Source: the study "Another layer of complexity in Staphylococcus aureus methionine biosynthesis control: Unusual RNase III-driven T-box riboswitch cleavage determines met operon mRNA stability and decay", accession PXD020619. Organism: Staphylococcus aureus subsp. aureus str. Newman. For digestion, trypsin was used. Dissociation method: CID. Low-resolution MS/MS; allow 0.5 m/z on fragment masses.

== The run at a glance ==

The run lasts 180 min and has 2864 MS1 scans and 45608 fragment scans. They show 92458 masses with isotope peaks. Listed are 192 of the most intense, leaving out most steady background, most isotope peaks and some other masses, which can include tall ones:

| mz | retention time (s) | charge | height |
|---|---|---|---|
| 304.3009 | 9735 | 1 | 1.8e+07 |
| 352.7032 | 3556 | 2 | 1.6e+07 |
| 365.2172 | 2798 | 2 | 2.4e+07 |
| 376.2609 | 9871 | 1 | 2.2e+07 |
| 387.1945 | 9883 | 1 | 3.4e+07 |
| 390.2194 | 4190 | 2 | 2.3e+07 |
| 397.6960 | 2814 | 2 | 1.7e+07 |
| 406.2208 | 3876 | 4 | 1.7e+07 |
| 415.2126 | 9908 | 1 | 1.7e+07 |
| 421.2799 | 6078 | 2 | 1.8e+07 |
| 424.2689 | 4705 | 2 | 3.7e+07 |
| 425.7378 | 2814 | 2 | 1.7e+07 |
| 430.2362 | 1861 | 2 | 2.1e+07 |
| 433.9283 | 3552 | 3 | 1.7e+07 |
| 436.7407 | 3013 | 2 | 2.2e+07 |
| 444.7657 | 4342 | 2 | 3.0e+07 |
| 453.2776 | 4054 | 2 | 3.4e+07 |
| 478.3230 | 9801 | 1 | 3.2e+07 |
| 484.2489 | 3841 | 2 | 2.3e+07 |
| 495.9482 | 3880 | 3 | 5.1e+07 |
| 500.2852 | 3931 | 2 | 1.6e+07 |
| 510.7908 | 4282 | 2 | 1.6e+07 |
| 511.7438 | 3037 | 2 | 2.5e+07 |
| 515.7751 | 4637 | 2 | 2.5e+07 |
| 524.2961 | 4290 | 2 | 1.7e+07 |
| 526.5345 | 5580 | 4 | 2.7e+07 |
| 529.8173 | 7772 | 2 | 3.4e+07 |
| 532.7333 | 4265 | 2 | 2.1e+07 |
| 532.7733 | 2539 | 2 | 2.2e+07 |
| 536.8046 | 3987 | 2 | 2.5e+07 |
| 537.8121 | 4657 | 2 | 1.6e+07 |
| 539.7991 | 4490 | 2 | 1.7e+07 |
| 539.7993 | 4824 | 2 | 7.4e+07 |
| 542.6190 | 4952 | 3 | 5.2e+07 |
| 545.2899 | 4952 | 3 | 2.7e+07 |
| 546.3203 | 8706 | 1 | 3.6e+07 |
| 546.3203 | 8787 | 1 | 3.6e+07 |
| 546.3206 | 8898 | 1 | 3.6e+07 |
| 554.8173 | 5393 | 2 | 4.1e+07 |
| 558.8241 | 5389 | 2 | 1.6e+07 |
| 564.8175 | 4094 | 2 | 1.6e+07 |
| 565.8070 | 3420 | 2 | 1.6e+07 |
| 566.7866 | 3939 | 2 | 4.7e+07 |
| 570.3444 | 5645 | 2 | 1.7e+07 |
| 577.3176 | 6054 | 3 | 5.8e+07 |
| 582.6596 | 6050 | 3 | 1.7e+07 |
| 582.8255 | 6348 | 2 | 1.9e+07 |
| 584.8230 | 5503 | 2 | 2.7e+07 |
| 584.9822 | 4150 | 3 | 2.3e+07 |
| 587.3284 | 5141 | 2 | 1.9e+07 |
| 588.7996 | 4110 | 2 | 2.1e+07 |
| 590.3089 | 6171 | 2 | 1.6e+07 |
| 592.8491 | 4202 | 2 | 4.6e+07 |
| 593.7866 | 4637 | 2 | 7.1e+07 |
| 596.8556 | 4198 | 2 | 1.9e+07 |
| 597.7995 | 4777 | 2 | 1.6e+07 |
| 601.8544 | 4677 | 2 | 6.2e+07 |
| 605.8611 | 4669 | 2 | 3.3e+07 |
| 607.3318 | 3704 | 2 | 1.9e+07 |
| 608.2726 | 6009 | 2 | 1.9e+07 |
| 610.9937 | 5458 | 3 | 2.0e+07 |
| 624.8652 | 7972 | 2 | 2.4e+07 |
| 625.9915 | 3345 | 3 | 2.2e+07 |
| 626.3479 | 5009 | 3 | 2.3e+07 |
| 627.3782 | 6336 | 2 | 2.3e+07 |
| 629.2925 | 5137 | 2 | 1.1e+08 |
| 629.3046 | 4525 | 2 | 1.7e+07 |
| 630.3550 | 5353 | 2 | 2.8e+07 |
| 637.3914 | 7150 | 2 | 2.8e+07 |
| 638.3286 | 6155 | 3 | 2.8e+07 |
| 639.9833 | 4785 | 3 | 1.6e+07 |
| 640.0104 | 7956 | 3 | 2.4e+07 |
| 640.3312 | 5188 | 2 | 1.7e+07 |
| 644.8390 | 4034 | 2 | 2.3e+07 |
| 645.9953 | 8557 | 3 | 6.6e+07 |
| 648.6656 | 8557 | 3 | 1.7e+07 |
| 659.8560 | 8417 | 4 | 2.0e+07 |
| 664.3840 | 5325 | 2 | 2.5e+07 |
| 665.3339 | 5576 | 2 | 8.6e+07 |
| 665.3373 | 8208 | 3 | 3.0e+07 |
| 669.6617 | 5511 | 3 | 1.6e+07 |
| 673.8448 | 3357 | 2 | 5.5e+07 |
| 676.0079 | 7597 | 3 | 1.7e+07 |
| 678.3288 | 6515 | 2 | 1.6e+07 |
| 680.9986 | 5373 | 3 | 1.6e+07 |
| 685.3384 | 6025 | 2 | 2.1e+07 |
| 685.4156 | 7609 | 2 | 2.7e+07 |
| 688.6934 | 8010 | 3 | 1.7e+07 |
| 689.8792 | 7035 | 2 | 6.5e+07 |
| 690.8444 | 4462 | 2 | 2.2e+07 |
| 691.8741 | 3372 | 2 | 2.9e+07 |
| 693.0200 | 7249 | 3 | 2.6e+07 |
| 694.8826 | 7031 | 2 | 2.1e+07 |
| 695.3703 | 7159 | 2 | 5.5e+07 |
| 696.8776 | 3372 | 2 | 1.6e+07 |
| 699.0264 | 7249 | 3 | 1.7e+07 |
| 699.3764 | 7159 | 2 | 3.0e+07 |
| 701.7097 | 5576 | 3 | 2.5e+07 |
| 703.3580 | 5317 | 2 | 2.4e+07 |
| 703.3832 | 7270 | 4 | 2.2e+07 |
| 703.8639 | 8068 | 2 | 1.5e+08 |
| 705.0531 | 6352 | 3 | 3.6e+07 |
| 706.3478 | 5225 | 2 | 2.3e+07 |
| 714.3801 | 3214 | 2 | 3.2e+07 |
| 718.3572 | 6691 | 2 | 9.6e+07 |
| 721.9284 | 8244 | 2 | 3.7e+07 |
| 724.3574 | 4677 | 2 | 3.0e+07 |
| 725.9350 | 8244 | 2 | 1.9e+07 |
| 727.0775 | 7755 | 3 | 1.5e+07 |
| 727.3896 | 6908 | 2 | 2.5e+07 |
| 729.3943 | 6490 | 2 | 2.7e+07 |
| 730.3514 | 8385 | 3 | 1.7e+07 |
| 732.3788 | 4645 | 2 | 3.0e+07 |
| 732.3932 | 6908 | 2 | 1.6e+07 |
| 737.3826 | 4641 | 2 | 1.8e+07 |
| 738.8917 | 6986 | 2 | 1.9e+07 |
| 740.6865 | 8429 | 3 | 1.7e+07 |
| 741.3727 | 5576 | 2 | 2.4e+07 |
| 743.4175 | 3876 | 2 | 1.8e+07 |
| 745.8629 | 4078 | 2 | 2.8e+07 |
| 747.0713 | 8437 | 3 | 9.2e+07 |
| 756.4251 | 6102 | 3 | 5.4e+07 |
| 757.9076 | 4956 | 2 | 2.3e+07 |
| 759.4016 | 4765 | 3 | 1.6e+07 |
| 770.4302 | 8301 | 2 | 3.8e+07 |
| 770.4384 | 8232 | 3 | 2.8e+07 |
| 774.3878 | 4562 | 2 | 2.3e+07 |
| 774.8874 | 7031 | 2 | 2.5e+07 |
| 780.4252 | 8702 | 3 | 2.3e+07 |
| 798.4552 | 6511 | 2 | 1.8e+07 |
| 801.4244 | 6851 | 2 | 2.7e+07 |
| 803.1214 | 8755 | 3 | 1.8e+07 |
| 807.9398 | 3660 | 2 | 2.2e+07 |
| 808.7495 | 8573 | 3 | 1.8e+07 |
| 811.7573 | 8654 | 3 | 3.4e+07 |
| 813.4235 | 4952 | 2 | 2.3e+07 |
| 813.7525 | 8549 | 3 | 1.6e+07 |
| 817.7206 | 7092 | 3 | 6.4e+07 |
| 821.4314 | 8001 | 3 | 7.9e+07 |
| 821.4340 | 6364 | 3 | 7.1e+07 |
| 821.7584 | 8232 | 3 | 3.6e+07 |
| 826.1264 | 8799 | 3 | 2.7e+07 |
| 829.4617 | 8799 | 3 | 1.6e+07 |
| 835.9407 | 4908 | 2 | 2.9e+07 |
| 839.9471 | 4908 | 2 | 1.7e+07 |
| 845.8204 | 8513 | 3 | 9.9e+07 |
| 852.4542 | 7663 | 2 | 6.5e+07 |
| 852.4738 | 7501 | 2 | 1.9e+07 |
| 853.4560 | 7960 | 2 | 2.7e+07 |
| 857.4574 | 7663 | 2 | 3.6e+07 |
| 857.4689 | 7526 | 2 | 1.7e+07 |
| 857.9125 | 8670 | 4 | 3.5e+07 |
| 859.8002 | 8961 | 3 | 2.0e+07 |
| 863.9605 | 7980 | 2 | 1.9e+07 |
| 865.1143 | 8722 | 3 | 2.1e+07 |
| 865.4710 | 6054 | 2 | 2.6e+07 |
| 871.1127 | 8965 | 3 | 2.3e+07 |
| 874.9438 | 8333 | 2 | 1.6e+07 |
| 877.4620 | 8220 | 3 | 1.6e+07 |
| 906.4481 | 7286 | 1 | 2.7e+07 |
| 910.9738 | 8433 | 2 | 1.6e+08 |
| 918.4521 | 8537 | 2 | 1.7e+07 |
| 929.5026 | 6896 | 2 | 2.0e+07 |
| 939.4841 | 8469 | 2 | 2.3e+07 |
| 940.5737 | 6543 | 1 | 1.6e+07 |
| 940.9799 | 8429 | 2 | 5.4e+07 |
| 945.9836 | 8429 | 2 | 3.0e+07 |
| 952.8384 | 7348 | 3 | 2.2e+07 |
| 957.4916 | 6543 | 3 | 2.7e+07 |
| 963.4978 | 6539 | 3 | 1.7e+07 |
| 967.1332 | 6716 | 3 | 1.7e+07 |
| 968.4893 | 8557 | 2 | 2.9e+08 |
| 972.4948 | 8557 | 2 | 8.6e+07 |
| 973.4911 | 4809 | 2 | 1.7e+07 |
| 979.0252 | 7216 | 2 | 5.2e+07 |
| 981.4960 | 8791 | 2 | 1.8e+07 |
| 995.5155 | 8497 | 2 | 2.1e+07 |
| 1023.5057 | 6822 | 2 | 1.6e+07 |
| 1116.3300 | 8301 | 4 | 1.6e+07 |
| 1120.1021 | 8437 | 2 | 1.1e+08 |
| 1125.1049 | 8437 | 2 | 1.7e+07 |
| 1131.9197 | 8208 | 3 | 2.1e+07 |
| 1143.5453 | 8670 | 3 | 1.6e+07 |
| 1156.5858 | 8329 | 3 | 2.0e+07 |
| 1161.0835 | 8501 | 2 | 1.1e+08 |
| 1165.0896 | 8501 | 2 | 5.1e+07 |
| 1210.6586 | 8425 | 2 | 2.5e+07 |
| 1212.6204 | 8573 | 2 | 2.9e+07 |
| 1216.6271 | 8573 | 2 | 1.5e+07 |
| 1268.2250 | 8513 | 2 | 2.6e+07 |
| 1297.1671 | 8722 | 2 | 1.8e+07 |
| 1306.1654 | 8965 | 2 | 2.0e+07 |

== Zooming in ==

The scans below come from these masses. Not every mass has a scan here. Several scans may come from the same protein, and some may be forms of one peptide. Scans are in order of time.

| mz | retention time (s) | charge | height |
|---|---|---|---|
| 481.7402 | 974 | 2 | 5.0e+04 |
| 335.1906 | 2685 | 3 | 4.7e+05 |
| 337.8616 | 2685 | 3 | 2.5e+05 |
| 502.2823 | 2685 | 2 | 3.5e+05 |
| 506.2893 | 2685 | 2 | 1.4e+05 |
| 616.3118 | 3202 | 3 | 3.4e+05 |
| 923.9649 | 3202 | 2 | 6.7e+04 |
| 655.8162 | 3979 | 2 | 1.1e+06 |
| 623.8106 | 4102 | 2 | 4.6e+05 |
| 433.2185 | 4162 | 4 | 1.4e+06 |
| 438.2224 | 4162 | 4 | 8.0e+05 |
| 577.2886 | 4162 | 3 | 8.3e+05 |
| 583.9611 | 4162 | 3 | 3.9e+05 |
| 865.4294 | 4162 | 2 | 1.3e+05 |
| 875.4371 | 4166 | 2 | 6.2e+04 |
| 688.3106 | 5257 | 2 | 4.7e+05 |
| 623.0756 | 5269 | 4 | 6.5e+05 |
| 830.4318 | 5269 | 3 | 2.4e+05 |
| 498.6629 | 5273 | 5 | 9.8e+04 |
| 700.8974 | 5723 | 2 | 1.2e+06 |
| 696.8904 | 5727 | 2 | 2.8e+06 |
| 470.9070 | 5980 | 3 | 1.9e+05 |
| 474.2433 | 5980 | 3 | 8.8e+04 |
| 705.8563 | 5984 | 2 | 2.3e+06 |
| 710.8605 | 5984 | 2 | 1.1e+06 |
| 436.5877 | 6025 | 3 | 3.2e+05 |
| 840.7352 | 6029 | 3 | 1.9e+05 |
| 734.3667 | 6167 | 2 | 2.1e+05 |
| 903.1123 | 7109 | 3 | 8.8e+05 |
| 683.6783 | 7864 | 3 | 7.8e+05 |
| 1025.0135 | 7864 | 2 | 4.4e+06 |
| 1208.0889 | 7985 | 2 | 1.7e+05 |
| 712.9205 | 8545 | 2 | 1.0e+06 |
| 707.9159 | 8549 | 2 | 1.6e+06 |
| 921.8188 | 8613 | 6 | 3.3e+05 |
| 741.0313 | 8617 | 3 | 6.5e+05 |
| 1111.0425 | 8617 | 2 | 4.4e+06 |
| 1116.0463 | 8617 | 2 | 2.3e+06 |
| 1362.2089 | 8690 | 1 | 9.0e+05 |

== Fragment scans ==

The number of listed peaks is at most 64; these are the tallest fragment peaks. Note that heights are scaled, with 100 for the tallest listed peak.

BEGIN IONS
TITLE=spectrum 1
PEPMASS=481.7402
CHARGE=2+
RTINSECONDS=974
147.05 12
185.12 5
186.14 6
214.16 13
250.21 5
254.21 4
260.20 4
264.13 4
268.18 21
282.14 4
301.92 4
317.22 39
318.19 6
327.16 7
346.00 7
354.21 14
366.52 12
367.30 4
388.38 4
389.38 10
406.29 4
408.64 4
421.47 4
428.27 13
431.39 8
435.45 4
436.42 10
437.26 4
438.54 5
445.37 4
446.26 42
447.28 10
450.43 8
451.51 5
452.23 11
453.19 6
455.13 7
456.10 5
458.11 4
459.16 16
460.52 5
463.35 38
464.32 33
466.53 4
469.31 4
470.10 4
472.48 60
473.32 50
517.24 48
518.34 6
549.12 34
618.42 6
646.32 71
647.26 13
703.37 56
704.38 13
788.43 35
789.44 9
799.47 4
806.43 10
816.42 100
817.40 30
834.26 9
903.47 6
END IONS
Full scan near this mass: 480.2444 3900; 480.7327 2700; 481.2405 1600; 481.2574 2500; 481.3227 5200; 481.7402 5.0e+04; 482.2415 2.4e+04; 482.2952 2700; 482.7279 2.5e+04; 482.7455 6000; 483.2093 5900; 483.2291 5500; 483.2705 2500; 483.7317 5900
Candidate: RC(cam)AEEGIK
Certainty: 0.99
Peak assignments:
816.42 b7
646.32 y6 or b5
472.48 p-H2O++
703.37 b6
517.24 b4
446.26 y4
317.22 y3 or b2
817.40 b7 iso1
704.38 b6 iso1
428.27 y4-H2O
147.05 y1
806.43 y7
447.28 y4 iso1
518.34 b4 iso1
799.47 b7-NH3
260.20 y2

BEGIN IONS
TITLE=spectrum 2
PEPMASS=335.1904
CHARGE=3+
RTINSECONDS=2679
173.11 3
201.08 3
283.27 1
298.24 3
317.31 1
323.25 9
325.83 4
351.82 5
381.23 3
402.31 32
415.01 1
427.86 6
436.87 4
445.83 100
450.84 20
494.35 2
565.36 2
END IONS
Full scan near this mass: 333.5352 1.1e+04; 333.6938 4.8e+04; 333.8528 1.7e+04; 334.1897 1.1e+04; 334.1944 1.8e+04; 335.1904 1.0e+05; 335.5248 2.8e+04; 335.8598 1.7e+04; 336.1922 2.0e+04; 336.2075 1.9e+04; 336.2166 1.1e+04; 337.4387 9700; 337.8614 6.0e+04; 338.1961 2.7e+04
Candidate: LSTHAISFK
Certainty: 0.99
Peak assignments:
445.83 y8++
402.31 y7++
351.82 y6++
436.87 y8-H2O++
381.23 y3
201.08 b2
173.11 a2
565.36 y5
494.35 y4

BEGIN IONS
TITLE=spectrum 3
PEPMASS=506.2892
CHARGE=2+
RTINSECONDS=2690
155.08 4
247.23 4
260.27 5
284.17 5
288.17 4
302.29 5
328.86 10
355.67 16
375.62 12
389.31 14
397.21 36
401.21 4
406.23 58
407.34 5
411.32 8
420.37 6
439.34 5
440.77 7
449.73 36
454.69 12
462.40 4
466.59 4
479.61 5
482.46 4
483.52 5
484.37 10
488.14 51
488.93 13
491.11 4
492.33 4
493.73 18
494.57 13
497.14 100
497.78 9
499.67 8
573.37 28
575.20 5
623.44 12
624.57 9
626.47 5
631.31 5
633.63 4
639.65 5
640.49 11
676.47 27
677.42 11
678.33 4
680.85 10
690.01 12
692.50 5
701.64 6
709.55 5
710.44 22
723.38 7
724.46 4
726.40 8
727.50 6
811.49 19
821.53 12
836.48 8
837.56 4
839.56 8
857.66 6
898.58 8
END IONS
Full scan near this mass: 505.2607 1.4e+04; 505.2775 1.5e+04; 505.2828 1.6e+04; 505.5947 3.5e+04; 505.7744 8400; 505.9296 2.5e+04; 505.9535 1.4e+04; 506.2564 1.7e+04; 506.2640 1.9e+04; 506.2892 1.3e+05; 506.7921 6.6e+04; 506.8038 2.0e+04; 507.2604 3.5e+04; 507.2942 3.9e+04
Relative to scan 2, this peptide measures about 8.01 Da heavier. Shifted by that mass, divided by the ion's charge: scan 2's y3 to 389.31, y5 to 573.37, y7++ to 406.23, y8++ to 449.73.
Candidate: LSTHAISFK(+8)
Certainty: 0.99
Peak assignments:
497.14 p-H2O++
406.23 y7++
449.73 y8++
573.37 y5
710.44 y6 or b7
811.49 y7
355.67 y6++ or b7++
389.31 y3
623.44 b6
484.37 y4-H2O
898.58 y8
411.32 a4
839.56 b8-H2O
439.34 b4
155.08 y1

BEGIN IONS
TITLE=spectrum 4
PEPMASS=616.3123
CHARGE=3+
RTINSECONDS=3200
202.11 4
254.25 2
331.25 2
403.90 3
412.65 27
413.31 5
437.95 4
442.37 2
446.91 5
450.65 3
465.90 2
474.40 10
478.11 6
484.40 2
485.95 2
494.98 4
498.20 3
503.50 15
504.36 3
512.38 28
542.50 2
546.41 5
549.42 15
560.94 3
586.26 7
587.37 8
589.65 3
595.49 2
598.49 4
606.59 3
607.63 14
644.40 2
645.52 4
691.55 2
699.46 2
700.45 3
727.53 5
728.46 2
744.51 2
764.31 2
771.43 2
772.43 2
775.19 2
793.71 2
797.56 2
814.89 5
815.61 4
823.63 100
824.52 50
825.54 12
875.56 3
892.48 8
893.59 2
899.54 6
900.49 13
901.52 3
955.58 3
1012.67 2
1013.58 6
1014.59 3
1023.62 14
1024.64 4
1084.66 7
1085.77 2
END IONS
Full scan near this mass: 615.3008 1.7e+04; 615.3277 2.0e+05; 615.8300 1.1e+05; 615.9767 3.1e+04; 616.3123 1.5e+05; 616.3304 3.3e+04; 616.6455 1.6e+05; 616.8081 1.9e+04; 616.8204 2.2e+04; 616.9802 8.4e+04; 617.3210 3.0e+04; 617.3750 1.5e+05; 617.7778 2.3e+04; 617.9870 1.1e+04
Candidate: SNPSHIGAQMPGSVTEVK(+8)
Certainty: 0.99
Peak assignments:
823.63 y16++
512.38 b10++
412.65 y8++
549.42 y16+++
503.50 b10-H2O++
1023.62 b10
892.48 b9
446.91 b9++
727.53 y7
1024.64 b10 iso1
202.11 b2
955.58 y9
606.59 y12++
560.94 b11++
797.56 b16++
775.19 y15++
764.31 b8
893.59 b9 iso1
254.25 y2
542.50 y10++
728.46 y7 iso1
484.40 y4

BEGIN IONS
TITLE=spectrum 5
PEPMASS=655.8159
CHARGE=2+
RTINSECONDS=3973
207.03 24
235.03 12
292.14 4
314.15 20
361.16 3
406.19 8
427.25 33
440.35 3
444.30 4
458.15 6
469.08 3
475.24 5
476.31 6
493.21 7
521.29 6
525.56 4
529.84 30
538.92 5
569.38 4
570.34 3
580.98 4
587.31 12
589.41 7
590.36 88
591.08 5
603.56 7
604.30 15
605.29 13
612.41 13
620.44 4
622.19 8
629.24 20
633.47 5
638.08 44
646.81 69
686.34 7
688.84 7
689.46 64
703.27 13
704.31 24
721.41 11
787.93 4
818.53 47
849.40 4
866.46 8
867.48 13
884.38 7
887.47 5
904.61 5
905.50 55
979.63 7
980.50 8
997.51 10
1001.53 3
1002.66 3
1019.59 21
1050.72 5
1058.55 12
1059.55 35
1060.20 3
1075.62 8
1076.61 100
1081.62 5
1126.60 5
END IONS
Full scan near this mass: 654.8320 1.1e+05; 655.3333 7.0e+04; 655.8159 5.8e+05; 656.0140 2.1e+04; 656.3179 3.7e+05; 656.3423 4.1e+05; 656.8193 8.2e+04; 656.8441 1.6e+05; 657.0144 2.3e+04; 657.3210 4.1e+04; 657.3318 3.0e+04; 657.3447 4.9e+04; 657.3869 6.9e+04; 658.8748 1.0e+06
Candidate: SFGNSEVYIER(+10)
Certainty: 0.99
Peak assignments:
1076.61 y9
590.36 y4
646.81 p-H2O++
689.46 y5
905.50 y7
818.53 y6
1059.55 y9-NH3
427.25 y3
529.84 y9-H2O++
207.03 a2
704.31 b7-NH3
1019.59 y8
314.15 y2
604.30 b6-H2O
867.48 b8-NH3
703.27 b7-H2O
612.41 y10++
1058.55 y9-H2O
235.03 b2
721.41 b7
997.51 b9
866.46 b8-H2O
406.19 b4
622.19 b6
980.50 b9-NH3
884.38 b8
979.63 b9-H2O
493.21 b5
476.31 b5-NH3
475.24 b5-H2O
887.47 y7-H2O
538.92 y9++
1126.60 b10
292.14 b3
1001.53 y8-H2O

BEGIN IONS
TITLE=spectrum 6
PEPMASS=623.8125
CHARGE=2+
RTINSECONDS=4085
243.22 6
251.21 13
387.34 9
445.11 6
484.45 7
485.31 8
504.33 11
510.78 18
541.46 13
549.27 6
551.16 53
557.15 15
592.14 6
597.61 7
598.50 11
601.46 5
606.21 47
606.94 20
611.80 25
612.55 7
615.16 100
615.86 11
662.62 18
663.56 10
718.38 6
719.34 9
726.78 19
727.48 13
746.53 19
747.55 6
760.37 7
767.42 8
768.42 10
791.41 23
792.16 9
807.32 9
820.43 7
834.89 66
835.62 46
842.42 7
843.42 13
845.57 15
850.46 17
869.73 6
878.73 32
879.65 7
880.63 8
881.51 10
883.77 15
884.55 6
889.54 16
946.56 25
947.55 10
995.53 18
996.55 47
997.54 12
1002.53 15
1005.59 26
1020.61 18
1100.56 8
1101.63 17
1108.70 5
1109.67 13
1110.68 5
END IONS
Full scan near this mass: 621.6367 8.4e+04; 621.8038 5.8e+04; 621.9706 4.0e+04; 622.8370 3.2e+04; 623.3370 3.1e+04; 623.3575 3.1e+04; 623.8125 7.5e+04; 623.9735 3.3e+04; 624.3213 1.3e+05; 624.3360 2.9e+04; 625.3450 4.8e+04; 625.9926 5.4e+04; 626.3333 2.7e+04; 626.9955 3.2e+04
Candidate: NGETVEIEIDK
Certainty: 0.90
Peak assignments:
615.16 p-H2O++
946.56 y8
746.53 y6
845.57 y7
504.33 y4
947.55 y8 iso1
1100.56 b10
484.45 b5-NH3
747.55 y6 iso1

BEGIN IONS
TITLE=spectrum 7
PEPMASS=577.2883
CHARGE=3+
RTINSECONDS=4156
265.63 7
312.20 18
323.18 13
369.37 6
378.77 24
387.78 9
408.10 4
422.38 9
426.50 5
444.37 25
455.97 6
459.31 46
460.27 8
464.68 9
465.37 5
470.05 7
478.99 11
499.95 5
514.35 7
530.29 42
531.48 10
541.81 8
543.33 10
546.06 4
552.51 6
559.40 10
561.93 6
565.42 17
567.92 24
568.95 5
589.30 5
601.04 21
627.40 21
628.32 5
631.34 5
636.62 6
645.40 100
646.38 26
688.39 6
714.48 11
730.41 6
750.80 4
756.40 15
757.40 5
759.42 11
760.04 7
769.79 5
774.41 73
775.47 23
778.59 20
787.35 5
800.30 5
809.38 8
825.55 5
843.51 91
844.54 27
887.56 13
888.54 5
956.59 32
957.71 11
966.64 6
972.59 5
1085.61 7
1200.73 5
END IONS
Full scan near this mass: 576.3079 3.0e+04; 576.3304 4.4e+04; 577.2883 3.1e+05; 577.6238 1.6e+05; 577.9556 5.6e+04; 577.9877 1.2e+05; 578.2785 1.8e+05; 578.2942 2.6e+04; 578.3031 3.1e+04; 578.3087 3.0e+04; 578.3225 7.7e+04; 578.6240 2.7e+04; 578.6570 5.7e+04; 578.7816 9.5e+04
Candidate: IVREESELEDAFHR
Certainty: 0.99
Peak assignments:
645.40 y5
843.51 b7
774.41 y6
459.31 y3
530.29 y4
956.59 b8
844.54 b7 iso1
646.38 y5 iso1
444.37 y7++
775.47 y6 iso1
601.04 b10++
627.40 b5 or y5-H2O
778.59 b13++
312.20 y2
756.40 y6-H2O
887.56 y7
323.18 y5++
759.42 y12++
957.71 b8 iso1
714.48 b6
478.99 b8++
543.33 b9++ or y9-H2O++
531.48 y4 iso1
387.78 y6++
422.38 b7++
460.27 y3 iso1
1085.61 b9
552.51 y9++
636.62 b11++
369.37 b3
1200.73 b10
825.55 b7-H2O
888.54 y7 iso1

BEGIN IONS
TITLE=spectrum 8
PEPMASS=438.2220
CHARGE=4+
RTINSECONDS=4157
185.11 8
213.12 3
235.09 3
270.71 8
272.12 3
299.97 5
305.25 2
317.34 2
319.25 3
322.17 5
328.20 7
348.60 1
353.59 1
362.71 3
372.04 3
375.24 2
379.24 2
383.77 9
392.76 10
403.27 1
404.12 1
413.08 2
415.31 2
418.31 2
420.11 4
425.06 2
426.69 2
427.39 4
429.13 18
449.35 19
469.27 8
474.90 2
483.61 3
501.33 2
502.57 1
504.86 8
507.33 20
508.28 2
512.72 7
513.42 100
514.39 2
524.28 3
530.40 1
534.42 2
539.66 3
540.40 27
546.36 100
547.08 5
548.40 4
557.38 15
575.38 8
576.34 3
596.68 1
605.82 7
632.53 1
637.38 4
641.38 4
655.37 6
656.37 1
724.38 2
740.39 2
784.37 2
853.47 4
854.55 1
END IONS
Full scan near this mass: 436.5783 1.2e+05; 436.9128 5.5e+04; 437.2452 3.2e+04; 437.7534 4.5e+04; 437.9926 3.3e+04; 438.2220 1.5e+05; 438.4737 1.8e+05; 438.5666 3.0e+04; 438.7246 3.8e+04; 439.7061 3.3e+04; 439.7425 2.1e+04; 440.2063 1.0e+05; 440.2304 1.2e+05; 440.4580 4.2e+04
Candidate: IVR(+10)EESELEDAFHR(+10)
Certainty: 0.99
Peak assignments:
546.36 y13+++
513.42 y12+++
540.40 y4
507.33 y12-H2O+++
449.35 y7++
557.38 y9++
392.76 y6++
270.71 y4++
469.27 y3
185.11 y1
605.82 b10++
328.20 y5++
655.37 y5
322.17 y2
427.39 b7++
853.47 b7
641.38 b11++
213.12 b2
362.71 b6++
854.55 b7 iso1
656.37 y5 iso1

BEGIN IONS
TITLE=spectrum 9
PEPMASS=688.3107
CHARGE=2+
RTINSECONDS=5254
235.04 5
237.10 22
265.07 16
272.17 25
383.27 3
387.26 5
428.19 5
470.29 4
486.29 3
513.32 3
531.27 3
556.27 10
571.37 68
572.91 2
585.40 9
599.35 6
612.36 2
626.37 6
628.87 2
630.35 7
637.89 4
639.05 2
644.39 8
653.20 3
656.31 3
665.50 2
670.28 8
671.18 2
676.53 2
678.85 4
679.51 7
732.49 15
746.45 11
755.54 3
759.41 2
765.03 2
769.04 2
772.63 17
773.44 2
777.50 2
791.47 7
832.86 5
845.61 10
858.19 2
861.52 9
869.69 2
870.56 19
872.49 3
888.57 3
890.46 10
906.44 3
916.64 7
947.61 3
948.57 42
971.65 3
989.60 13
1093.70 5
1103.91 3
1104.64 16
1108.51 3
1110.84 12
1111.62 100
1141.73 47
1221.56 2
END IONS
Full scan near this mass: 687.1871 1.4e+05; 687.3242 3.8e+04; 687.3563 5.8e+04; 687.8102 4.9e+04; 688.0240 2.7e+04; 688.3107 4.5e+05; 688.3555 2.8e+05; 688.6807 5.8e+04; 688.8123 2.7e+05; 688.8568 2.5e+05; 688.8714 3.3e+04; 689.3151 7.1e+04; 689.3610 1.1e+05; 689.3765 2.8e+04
Candidate: TYYSDFESDIK(+8)
Certainty: 0.99
Peak assignments:
1111.62 y9
948.57 y8
237.10 a2
265.07 b2
746.45 y6
556.27 y9++
861.52 y7
679.51 p-H2O++
630.35 b5
599.35 y5
428.19 b3
470.29 y4
637.89 y10++
906.44 b7
383.27 y3
1108.51 b9
888.57 b7-H2O
1221.56 b10
612.36 b5-H2O
759.41 b6-H2O
777.50 b6

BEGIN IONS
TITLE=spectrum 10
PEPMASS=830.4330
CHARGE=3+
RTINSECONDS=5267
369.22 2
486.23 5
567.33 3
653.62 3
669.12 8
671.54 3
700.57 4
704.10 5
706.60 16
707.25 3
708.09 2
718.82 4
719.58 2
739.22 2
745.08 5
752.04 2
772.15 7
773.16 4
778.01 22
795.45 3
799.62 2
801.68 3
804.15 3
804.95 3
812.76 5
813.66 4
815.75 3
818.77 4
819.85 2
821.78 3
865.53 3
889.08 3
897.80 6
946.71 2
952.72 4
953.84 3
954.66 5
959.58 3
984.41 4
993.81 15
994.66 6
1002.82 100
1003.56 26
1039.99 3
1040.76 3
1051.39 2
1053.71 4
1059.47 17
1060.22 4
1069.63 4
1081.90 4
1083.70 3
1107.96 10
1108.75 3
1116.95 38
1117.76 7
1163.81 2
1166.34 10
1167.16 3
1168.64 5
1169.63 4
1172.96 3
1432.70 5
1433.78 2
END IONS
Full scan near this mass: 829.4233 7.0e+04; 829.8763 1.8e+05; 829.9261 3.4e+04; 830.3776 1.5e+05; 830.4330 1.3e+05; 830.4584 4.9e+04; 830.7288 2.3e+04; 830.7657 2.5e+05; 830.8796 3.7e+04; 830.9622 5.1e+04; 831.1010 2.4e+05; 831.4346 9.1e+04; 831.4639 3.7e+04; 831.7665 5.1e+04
Candidate: SAVDLPIHLHTHDTSGNGLLTYK
Certainty: 0.99
Peak assignments:
1002.82 y18++
1116.95 y20++
778.01 y21+++
1059.47 y19++
706.60 y19+++
993.81 y18-H2O++
1107.96 y20-H2O++ or y20-NH3++
1166.34 y21++
704.10 y13++
1168.64 y11
486.23 b5
1053.71 y10
952.72 y9
1169.63 y11 iso1
653.62 y12++
865.53 y8
1083.70 b10
953.84 y9 iso1
946.71 b9

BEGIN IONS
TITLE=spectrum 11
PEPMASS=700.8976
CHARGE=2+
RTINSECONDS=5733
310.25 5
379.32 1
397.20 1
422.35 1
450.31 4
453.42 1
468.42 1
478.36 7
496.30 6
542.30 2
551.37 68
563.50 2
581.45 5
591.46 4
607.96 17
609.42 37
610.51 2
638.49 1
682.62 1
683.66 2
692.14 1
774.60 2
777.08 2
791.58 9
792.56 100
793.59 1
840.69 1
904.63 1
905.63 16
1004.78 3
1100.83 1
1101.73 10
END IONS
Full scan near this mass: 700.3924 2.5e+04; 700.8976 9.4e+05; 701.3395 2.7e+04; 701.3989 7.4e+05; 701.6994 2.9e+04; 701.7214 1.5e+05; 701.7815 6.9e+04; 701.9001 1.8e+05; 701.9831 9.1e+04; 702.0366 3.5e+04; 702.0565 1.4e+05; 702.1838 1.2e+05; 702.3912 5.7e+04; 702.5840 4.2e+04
Candidate: ADLPVIPGTDGPIK(+8)
Certainty: 0.99
Peak assignments:
792.56 y8
551.37 y11++
609.42 b6
607.96 y12++
905.63 y9
1101.73 y11
478.36 b5-H2O
496.30 b5
581.45 a6
591.46 b6-H2O
1004.78 y10
610.51 b6 iso1
422.35 y4
793.59 y8 iso1

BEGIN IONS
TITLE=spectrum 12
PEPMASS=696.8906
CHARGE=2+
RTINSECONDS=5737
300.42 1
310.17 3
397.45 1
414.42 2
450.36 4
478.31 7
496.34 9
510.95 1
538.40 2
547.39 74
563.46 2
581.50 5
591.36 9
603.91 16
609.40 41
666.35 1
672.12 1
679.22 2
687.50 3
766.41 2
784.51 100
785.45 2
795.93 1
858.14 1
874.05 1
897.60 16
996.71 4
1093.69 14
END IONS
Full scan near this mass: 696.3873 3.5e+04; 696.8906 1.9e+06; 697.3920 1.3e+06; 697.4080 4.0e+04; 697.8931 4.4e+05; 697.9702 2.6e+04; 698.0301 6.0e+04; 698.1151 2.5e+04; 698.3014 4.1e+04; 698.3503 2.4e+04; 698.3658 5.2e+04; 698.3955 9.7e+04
Against scan 11, the neutral mass is about 8.01 Da lighter. Recurring here: scan 11's b5 and b6. Moved by the same mass: scan 11's y4 to 414.42, y8 to 784.51, y9 to 897.60, y10 to 996.71, y11 to 1093.69.
Candidate: ADLPVIPGTDGPIK
Certainty: 0.99
Peak assignments:
784.51 y8
547.39 y11++
609.40 b6
603.91 y12++
897.60 y9
1093.69 y11
496.34 b5
591.36 b6-H2O
478.31 b5-H2O
581.50 a6
996.71 y10
687.50 y7
766.41 y8-H2O
785.45 y8 iso1
414.42 y4

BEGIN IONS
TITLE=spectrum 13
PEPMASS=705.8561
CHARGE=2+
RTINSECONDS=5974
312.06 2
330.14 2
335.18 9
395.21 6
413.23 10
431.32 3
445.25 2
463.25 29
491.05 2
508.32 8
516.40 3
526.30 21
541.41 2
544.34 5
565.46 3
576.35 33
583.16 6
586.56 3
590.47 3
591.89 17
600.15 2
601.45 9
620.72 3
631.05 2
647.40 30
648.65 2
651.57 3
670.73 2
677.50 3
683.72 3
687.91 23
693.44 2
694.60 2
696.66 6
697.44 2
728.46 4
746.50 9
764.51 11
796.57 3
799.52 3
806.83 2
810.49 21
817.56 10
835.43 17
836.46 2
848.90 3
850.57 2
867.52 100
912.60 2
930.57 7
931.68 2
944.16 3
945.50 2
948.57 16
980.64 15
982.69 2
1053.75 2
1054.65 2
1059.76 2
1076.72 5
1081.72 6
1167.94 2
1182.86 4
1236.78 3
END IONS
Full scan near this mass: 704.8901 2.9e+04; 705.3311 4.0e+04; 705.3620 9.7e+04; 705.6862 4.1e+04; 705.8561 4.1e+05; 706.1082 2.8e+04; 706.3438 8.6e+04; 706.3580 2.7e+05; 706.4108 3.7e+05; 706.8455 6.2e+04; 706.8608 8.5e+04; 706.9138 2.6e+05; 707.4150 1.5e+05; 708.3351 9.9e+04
Candidate: DITTLGYAIQC(cam)R
Certainty: 0.99
Peak assignments:
867.52 y7
576.35 y4
647.40 y5
463.25 y3
810.49 y6
526.30 b5-H2O
591.89 y10++
835.43 b8
948.57 b9
980.64 y8
764.51 b7
413.23 b4-H2O
817.56 b8-H2O
335.18 y2
746.50 b7-H2O
601.45 b6
930.57 b9-H2O
1081.72 y9
1076.72 b10
544.34 b5
1236.78 b11
516.40 a5
431.32 b4
445.25 y3-H2O
541.41 y9++
1059.76 b10-NH3
836.46 b8 iso1
931.68 b9-H2O iso1

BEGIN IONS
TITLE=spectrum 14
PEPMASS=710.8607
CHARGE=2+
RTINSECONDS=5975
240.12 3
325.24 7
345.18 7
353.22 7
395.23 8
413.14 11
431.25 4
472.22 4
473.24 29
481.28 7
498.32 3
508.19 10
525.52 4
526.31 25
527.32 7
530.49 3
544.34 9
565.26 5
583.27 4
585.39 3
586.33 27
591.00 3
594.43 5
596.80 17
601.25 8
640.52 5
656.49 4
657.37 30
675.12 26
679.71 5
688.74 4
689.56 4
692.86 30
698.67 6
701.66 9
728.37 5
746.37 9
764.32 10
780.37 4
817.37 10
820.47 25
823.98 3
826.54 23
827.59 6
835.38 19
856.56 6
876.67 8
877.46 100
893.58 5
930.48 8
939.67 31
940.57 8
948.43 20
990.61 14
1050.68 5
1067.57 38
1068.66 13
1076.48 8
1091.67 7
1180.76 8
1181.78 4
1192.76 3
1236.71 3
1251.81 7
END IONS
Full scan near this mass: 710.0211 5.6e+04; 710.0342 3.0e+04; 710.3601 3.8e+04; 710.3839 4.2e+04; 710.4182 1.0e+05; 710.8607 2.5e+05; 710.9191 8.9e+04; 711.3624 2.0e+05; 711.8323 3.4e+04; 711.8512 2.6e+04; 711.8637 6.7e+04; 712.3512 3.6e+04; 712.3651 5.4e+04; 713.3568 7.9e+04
Relative to scan 13, the neutral mass is about 10.01 Da heavier. The peaks in common include scan 13's b4, b5, b6, b7, b8, b9, b10 and b11. Shifted by that mass: that scan's y2 to 345.18, y3 to 473.24, y4 to 586.33, y5 to 657.37, y6 to 820.47.
Candidate: DITTLGYAIQC(cam)R(+10)
Certainty: 0.99
Peak assignments:
877.46 y7
657.37 y5
473.24 y3
586.33 y4
820.47 y6
526.31 b5-H2O
948.43 b9
835.38 b8
596.80 y10++
990.61 y8
413.14 b4-H2O
764.32 b7
817.37 b8-H2O
746.37 b7-H2O
701.66 p-H2O++
544.34 b5
601.25 b6
1076.48 b10
930.48 b9-H2O
1091.67 y9
527.32 b5-H2O iso1
345.18 y2
583.27 b6-H2O
431.25 b4
1192.76 y10
1236.71 b11

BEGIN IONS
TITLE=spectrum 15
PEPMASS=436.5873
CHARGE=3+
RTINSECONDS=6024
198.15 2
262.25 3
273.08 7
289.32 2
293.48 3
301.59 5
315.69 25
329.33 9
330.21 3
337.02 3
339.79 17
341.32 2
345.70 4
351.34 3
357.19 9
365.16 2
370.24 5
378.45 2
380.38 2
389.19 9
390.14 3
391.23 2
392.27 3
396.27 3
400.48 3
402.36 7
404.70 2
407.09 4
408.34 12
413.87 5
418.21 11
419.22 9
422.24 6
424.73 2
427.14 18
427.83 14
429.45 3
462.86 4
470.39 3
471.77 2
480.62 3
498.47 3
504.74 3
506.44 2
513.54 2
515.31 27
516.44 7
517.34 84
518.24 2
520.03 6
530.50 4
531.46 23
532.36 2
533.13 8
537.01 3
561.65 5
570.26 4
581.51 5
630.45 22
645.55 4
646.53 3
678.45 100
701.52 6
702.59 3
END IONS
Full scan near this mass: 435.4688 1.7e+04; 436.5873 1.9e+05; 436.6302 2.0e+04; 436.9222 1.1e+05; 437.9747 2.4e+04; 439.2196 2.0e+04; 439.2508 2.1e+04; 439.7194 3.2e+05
Candidate: RVNFLFGDIVK
Certainty: 0.65
Other contenders: RVNFLFGDLVK [0.30]
Mass alone cannot separate the I and L versions.
Peak assignments, taking the likeliest candidate:
678.45 y6
517.34 b4
315.69 b5++
531.46 y5
630.45 b5
339.79 y6++
418.21 b7++
389.19 b6++
370.24 b3
518.24 b4 iso1
532.36 y5 iso1

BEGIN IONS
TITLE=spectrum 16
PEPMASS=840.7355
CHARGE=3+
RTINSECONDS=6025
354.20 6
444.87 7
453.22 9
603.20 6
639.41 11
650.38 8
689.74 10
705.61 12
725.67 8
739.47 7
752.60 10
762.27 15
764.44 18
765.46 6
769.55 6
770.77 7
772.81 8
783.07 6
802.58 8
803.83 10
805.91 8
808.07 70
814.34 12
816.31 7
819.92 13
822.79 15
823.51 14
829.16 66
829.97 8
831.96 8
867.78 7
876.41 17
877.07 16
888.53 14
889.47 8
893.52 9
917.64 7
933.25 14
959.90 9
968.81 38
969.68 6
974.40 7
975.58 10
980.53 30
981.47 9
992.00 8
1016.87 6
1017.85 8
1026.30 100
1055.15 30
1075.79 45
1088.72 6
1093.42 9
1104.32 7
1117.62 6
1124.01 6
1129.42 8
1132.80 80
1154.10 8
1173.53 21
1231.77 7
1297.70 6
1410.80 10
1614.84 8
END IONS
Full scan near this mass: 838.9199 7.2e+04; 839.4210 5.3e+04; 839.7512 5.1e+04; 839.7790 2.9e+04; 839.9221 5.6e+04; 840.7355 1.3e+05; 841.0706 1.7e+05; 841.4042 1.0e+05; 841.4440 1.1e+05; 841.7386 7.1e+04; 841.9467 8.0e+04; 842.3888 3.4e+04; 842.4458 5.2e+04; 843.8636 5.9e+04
Candidate: (cam)-QANVDAIHPGYGFLSENEQFAR
Certainty: 0.30
Peak assignments:
1026.30 y18++
1132.80 y20++
808.07 y14++
1075.79 y19++
968.81 y17++
980.53 y8
1173.53 b21++
764.44 y6
876.41 y15++ or y7-NH3
762.27 b14-H2O++ or b14-NH3++
933.25 y16++
888.53 b8-H2O
814.34 b15++
705.61 b13-H2O++
639.41 b6-NH3
975.58 a9
981.47 y8 iso1
1093.42 y9
893.52 y7
453.22 b4-NH3
1614.84 y14
650.38 y5
770.77 b14++
769.55 b7
354.20 b3-NH3
1297.70 y11
765.46 y6 iso1

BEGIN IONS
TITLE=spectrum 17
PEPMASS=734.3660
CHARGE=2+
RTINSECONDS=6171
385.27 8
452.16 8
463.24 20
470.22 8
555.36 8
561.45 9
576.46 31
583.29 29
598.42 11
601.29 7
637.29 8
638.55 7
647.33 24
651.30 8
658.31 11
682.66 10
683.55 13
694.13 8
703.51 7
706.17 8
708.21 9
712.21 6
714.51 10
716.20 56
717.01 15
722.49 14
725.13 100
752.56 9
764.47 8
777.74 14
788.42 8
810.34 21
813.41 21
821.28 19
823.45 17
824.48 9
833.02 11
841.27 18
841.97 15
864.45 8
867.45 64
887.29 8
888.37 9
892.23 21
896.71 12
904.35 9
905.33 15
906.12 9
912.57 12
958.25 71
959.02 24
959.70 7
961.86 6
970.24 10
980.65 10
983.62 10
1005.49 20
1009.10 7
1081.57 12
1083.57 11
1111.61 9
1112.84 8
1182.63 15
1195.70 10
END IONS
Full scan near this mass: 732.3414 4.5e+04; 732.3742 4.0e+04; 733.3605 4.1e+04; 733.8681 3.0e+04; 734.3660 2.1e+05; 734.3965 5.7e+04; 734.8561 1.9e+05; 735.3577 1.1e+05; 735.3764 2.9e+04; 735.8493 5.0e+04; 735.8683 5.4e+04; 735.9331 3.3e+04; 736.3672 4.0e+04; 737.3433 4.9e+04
Against scan 13, this peptide measures about 57.02 Da heavier. Shared peaks include scan 13's y3, y4, y5, y6, y7, y8 and y9. Moved by the same mass: that scan's b5 to 601.29, b6 to 658.31, b7 to 821.28, b9 to 1005.49.
Candidate: (cam)-DITTLGYAIQC(cam)R
Certainty: 0.70
Peak assignments:
725.13 p-H2O++
867.45 y7
576.46 y4
583.29 b5-H2O
647.33 y5
810.34 y6
463.24 y3
1005.49 b9
821.28 b7
1182.63 y10
1081.57 y9
658.31 b6
980.65 y8
470.22 b4-H2O
864.45 a8
601.29 b5

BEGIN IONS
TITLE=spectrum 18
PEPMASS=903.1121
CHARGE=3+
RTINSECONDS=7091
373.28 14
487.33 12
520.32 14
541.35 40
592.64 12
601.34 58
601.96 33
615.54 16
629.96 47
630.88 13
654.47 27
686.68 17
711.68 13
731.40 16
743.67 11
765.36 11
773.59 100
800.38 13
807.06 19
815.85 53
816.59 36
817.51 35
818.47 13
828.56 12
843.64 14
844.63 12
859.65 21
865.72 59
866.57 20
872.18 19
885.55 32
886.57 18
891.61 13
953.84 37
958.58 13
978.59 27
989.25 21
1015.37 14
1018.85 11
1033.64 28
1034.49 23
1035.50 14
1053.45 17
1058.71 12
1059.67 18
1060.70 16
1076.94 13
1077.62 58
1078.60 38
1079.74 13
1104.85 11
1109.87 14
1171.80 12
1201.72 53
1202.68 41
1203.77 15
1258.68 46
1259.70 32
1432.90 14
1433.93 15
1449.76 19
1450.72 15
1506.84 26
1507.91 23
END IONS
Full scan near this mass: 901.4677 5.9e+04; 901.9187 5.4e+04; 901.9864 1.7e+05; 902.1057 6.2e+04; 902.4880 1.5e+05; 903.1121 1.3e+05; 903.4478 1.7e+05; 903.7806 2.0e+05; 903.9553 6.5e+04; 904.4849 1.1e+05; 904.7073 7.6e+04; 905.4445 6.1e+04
Candidate: YK(+8)ADESYLVGSDLGPAESYLNIER(+10)
Certainty: 0.99
Peak assignments:
865.72 y16++
601.34 y10++
1077.62 b9
1201.72 y10
815.85 y15++
629.96 y11++
1258.68 y11
1202.68 y10 iso1
541.35 y4
1078.60 b9 iso1
817.51 y6
1259.70 y11 iso1
1033.64 y8
978.59 b8
654.47 y5
1506.84 b14
1507.91 b14 iso1
1034.49 y8 iso1
807.06 y15-H2O++
1449.76 b13
1059.67 b9-H2O
686.68 y12++
1450.72 b13 iso1
818.47 y6 iso1

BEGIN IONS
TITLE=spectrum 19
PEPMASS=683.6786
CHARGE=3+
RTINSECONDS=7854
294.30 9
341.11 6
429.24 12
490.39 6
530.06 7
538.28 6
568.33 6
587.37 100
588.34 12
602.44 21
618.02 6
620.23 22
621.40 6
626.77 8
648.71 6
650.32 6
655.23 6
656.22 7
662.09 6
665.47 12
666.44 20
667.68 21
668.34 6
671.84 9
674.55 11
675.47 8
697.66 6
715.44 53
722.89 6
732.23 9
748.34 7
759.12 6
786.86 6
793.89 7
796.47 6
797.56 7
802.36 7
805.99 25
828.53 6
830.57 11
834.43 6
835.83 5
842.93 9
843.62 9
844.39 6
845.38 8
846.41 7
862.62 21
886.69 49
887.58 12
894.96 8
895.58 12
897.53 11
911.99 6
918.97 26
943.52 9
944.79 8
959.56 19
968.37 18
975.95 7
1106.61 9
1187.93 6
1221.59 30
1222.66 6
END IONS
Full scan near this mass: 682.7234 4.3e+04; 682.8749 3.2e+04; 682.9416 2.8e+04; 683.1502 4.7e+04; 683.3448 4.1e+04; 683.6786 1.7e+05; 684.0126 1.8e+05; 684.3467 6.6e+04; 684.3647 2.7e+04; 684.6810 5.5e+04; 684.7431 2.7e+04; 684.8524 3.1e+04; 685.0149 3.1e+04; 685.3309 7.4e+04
Candidate: FIEETPELFDIQPSLDR
Certainty: 0.99
Peak assignments:
587.37 y5
715.44 y6
1221.59 b10
620.23 b5
602.44 y10++ or b10-H2O++
959.56 b8
588.34 y5 iso1
830.57 y14++
1106.61 b9
943.52 y8
294.30 y5++
732.23 b12++
894.96 y15++
1222.66 b10 iso1
828.53 y7
722.89 b12-H2O++
490.39 y4
621.40 b5 iso1

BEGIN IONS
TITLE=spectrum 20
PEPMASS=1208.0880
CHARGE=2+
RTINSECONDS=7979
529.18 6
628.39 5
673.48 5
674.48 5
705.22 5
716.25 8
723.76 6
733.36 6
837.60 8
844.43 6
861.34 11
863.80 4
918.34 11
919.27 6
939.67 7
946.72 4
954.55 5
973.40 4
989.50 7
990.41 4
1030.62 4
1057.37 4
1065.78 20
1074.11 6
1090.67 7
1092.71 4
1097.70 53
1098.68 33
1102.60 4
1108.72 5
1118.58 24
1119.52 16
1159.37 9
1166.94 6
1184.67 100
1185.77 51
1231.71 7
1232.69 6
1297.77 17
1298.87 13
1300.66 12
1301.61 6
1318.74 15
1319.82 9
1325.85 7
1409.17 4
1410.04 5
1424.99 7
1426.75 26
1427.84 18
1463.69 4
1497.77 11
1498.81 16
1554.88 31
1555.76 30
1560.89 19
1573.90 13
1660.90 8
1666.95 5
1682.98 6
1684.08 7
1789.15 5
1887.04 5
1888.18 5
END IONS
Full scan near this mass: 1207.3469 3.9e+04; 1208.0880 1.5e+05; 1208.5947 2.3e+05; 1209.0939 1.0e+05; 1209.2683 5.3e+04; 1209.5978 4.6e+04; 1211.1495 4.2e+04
Candidate: (cam)-LDAGDGFQGAEISPYYDSLLVK
Certainty: 0.65
Peak assignments:
1184.67 y10
1097.70 y9
1185.77 y10 iso1
1098.68 y9 iso1
1554.88 y14
1555.76 y14 iso1
1426.75 y12
1118.58 b11
1065.78 y20++
1560.89 b15-H2O
1427.84 y12 iso1
1297.77 y11
1119.52 b11 iso1
1318.74 b13
1298.87 y11 iso1
1300.66 b13-H2O
1497.77 y13
861.34 b8
918.34 b9
1319.82 b13 iso1
716.25 b7-NH3
837.60 y7
1231.71 b12
989.50 b10
1684.08 y15 iso1
529.18 b5
1232.69 b12 iso1
844.43 b8-NH3
919.27 b9 iso1
1682.98 y15
733.36 b7
1888.18 y17 iso1
1887.04 y17
990.41 b10 iso1

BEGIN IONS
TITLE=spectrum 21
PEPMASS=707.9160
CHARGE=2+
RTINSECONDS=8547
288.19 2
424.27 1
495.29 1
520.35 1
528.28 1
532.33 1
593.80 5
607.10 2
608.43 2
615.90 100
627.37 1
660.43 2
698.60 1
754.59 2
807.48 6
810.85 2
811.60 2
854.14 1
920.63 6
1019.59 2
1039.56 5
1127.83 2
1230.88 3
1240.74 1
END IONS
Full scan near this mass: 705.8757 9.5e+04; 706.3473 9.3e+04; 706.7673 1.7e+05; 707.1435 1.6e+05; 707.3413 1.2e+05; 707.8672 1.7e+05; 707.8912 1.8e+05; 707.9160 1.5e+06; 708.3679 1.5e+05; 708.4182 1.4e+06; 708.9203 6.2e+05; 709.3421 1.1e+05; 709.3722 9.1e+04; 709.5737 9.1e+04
Candidate: AIPNVLFQMLLR
Certainty: 0.99
Peak assignments:
615.90 y10++
807.48 y6
920.63 y7
1230.88 y10
608.43 b6
660.43 y5
288.19 y2
532.33 y4
495.29 b5
1240.74 b11

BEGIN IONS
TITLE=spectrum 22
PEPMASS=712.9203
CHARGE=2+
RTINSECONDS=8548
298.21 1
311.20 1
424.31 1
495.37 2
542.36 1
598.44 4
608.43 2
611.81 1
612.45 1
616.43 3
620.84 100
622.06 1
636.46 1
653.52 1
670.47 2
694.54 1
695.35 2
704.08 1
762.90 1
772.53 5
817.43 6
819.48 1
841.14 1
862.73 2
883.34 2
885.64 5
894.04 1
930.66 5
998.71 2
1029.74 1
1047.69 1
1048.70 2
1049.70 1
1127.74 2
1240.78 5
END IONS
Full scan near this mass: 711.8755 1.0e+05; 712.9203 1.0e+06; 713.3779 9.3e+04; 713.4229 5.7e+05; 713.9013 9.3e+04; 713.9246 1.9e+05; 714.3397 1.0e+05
Compared with scan 21, this peptide measures about 10.01 Da heavier. Recurring here: scan 21's b6. Shifted by that mass, divided by the ion's charge: scan 21's y4 to 542.36, y5 to 670.47, y6 to 817.43, y7 to 930.66, y10++ to 620.84.
Candidate: AIPNVLFQMLLR(+10)
Certainty: 0.99
Peak assignments:
620.84 y10++
817.43 y6
930.66 y7
608.43 b6
1127.74 b10
670.47 y5
542.36 y4

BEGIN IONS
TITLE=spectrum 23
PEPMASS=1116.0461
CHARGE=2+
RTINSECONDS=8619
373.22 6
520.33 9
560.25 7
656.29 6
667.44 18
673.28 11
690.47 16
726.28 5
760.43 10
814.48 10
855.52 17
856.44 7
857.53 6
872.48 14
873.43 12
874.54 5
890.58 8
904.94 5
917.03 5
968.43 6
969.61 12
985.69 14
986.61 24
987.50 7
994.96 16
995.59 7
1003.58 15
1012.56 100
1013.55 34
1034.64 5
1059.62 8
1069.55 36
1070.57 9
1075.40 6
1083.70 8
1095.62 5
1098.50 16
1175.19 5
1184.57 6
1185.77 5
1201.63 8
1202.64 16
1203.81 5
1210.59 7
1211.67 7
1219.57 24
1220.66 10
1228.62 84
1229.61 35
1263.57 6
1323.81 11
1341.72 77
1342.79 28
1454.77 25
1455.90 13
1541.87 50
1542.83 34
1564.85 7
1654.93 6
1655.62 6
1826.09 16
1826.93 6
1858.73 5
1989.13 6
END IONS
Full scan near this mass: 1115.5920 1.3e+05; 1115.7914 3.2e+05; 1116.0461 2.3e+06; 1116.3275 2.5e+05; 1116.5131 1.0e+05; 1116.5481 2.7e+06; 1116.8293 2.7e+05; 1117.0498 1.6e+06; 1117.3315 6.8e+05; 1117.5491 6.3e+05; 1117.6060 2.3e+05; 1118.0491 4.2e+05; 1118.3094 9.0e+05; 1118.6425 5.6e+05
Candidate: NQYGNLSLLDTPTFFFGMR(+10)
Certainty: 0.99
Peak assignments:
1012.56 y8
1228.62 y10
1341.72 y11
1541.87 y13
1229.61 y10 iso1
1542.83 y13 iso1
1013.55 y8 iso1
1342.79 y11 iso1
1454.77 y12
1219.57 b11
667.44 y5
1826.09 y16
1202.64 b11-NH3
994.96 y17++
690.47 b6
1003.58 b9
872.48 b8-H2O
985.69 b9-H2O
1455.90 y12 iso1
673.28 b6-NH3
1220.66 b11 iso1
760.43 b7-NH3
814.48 y6
520.33 y4
890.58 b8
1201.63 b11-H2O
1564.85 b14
560.25 b5-NH3
1210.59 y10-H2O
1654.93 y14
1989.13 y17
373.22 y3
1826.93 y16 iso1
1095.62 y9-H2O
1203.81 b11-NH3 iso1

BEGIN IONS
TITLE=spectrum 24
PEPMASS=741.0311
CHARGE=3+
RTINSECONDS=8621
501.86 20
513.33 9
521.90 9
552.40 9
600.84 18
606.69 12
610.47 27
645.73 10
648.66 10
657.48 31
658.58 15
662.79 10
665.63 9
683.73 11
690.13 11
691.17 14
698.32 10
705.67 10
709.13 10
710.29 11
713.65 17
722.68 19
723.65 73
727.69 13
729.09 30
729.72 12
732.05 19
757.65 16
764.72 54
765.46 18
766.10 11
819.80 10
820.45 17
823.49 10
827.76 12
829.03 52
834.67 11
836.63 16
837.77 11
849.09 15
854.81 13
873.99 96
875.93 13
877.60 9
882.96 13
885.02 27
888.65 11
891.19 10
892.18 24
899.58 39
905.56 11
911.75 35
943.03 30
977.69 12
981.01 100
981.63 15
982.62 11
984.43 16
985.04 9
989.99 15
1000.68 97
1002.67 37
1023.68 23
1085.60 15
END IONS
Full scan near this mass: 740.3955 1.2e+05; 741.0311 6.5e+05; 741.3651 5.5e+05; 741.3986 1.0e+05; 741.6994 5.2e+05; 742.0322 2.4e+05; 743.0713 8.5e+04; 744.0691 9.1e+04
Against scan 23, the neutral mass is about 10.01 Da lighter. Shifted by that mass, divided by the ion's charge: scan 23's y5 to 657.48, y8 to 1002.67, y17++ to 989.99.
Candidate: NQYGNLSLLDTPTFFFGMR
Certainty: 0.90
Peak assignments:
1002.67 y8
657.48 y5
658.58 y5 iso1
989.99 y17++
905.56 y7
552.40 y9++

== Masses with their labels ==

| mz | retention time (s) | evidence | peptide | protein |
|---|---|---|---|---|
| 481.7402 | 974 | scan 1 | RC(cam)AEEGIK | pycA |
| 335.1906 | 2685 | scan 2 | LSTHAISFK | pycA |
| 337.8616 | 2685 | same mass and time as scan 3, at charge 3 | LSTHAISFK(+8) | pycA |
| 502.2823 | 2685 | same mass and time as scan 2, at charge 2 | LSTHAISFK | pycA |
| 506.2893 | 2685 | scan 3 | LSTHAISFK(+8) | pycA |
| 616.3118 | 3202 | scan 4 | SNPSHIGAQMPGSVTEVK(+8) | pycA |
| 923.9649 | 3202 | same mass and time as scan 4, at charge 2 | SNPSHIGAQMPGSVTEVK(+8) | pycA |
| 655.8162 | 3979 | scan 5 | SFGNSEVYIER(+10) | pycA |
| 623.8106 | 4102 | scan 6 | NGETVEIEIDK | pycA |
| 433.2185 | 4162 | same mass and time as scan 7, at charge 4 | IVREESELEDAFHR | pycA |
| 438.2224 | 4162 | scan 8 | IVR(+10)EESELEDAFHR(+10) | pycA |
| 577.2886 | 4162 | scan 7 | IVREESELEDAFHR | pycA |
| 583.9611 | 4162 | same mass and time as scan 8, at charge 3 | IVR(+10)EESELEDAFHR(+10) | pycA |
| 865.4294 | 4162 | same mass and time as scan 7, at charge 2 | IVREESELEDAFHR | pycA |
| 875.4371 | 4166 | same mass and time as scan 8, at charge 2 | IVR(+10)EESELEDAFHR(+10) | pycA |
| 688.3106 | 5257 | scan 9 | TYYSDFESDIK(+8) | pycA |
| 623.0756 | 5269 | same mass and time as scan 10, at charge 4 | SAVDLPIHLHTHDTSGNGLLTYK | pycA |
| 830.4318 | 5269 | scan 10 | SAVDLPIHLHTHDTSGNGLLTYK | pycA |
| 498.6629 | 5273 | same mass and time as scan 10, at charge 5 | SAVDLPIHLHTHDTSGNGLLTYK | pycA |
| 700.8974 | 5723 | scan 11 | ADLPVIPGTDGPIK(+8) | pycA |
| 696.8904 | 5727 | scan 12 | ADLPVIPGTDGPIK | pycA |
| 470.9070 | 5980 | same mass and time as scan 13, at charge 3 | DITTLGYAIQC(cam)R | pycA |
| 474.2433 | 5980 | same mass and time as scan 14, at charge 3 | DITTLGYAIQC(cam)R(+10) | pycA |
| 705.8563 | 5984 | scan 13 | DITTLGYAIQC(cam)R | pycA |
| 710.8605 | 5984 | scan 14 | DITTLGYAIQC(cam)R(+10) | pycA |
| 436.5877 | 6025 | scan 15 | RVNFLFGDIVK (I or L uncertain) | pycA |
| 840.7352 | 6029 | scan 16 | (cam)-QANVDAIHPGYGFLSENEQFAR (only a guess) | pycA, if the peptide is right |
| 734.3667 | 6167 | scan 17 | (cam)-DITTLGYAIQC(cam)R (uncertain) | pycA, if the peptide is right |
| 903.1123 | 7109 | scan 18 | YK(+8)ADESYLVGSDLGPAESYLNIER(+10) | pycA |
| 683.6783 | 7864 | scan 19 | FIEETPELFDIQPSLDR | pycA |
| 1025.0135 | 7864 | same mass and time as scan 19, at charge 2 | FIEETPELFDIQPSLDR | pycA |
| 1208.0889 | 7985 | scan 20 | (cam)-LDAGDGFQGAEISPYYDSLLVK (uncertain) | pycA, if the peptide is right |
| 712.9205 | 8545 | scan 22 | AIPNVLFQMLLR(+10) | pycA |
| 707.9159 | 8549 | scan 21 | AIPNVLFQMLLR | pycA |
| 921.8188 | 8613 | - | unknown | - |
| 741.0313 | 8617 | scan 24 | NQYGNLSLLDTPTFFFGMR | pycA |
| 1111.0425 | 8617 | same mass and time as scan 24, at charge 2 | NQYGNLSLLDTPTFFFGMR | pycA |
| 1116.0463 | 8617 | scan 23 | NQYGNLSLLDTPTFFFGMR(+10) | pycA |
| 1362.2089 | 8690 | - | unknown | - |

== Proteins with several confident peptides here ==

- Scans 1, 2, 3, 4, 5, 6, 7, 8, 9, 10, 11, 12, 13, 14, 15, 18, 19, 21, 22, 23 and 24: 15 peptides of Pyruvate carboxylase (pycA, A0A0H3JRU9). These scans cover residues 45-68, 97-104, 129-142, 173-186, 194-204, 335-346, 398-406, 449-465, 603-614, 732-754, 813-823, 864-874, 993-1022 and 1075-1092 of its 1150 residues. Scans 16, 17 and 20 may belong here too.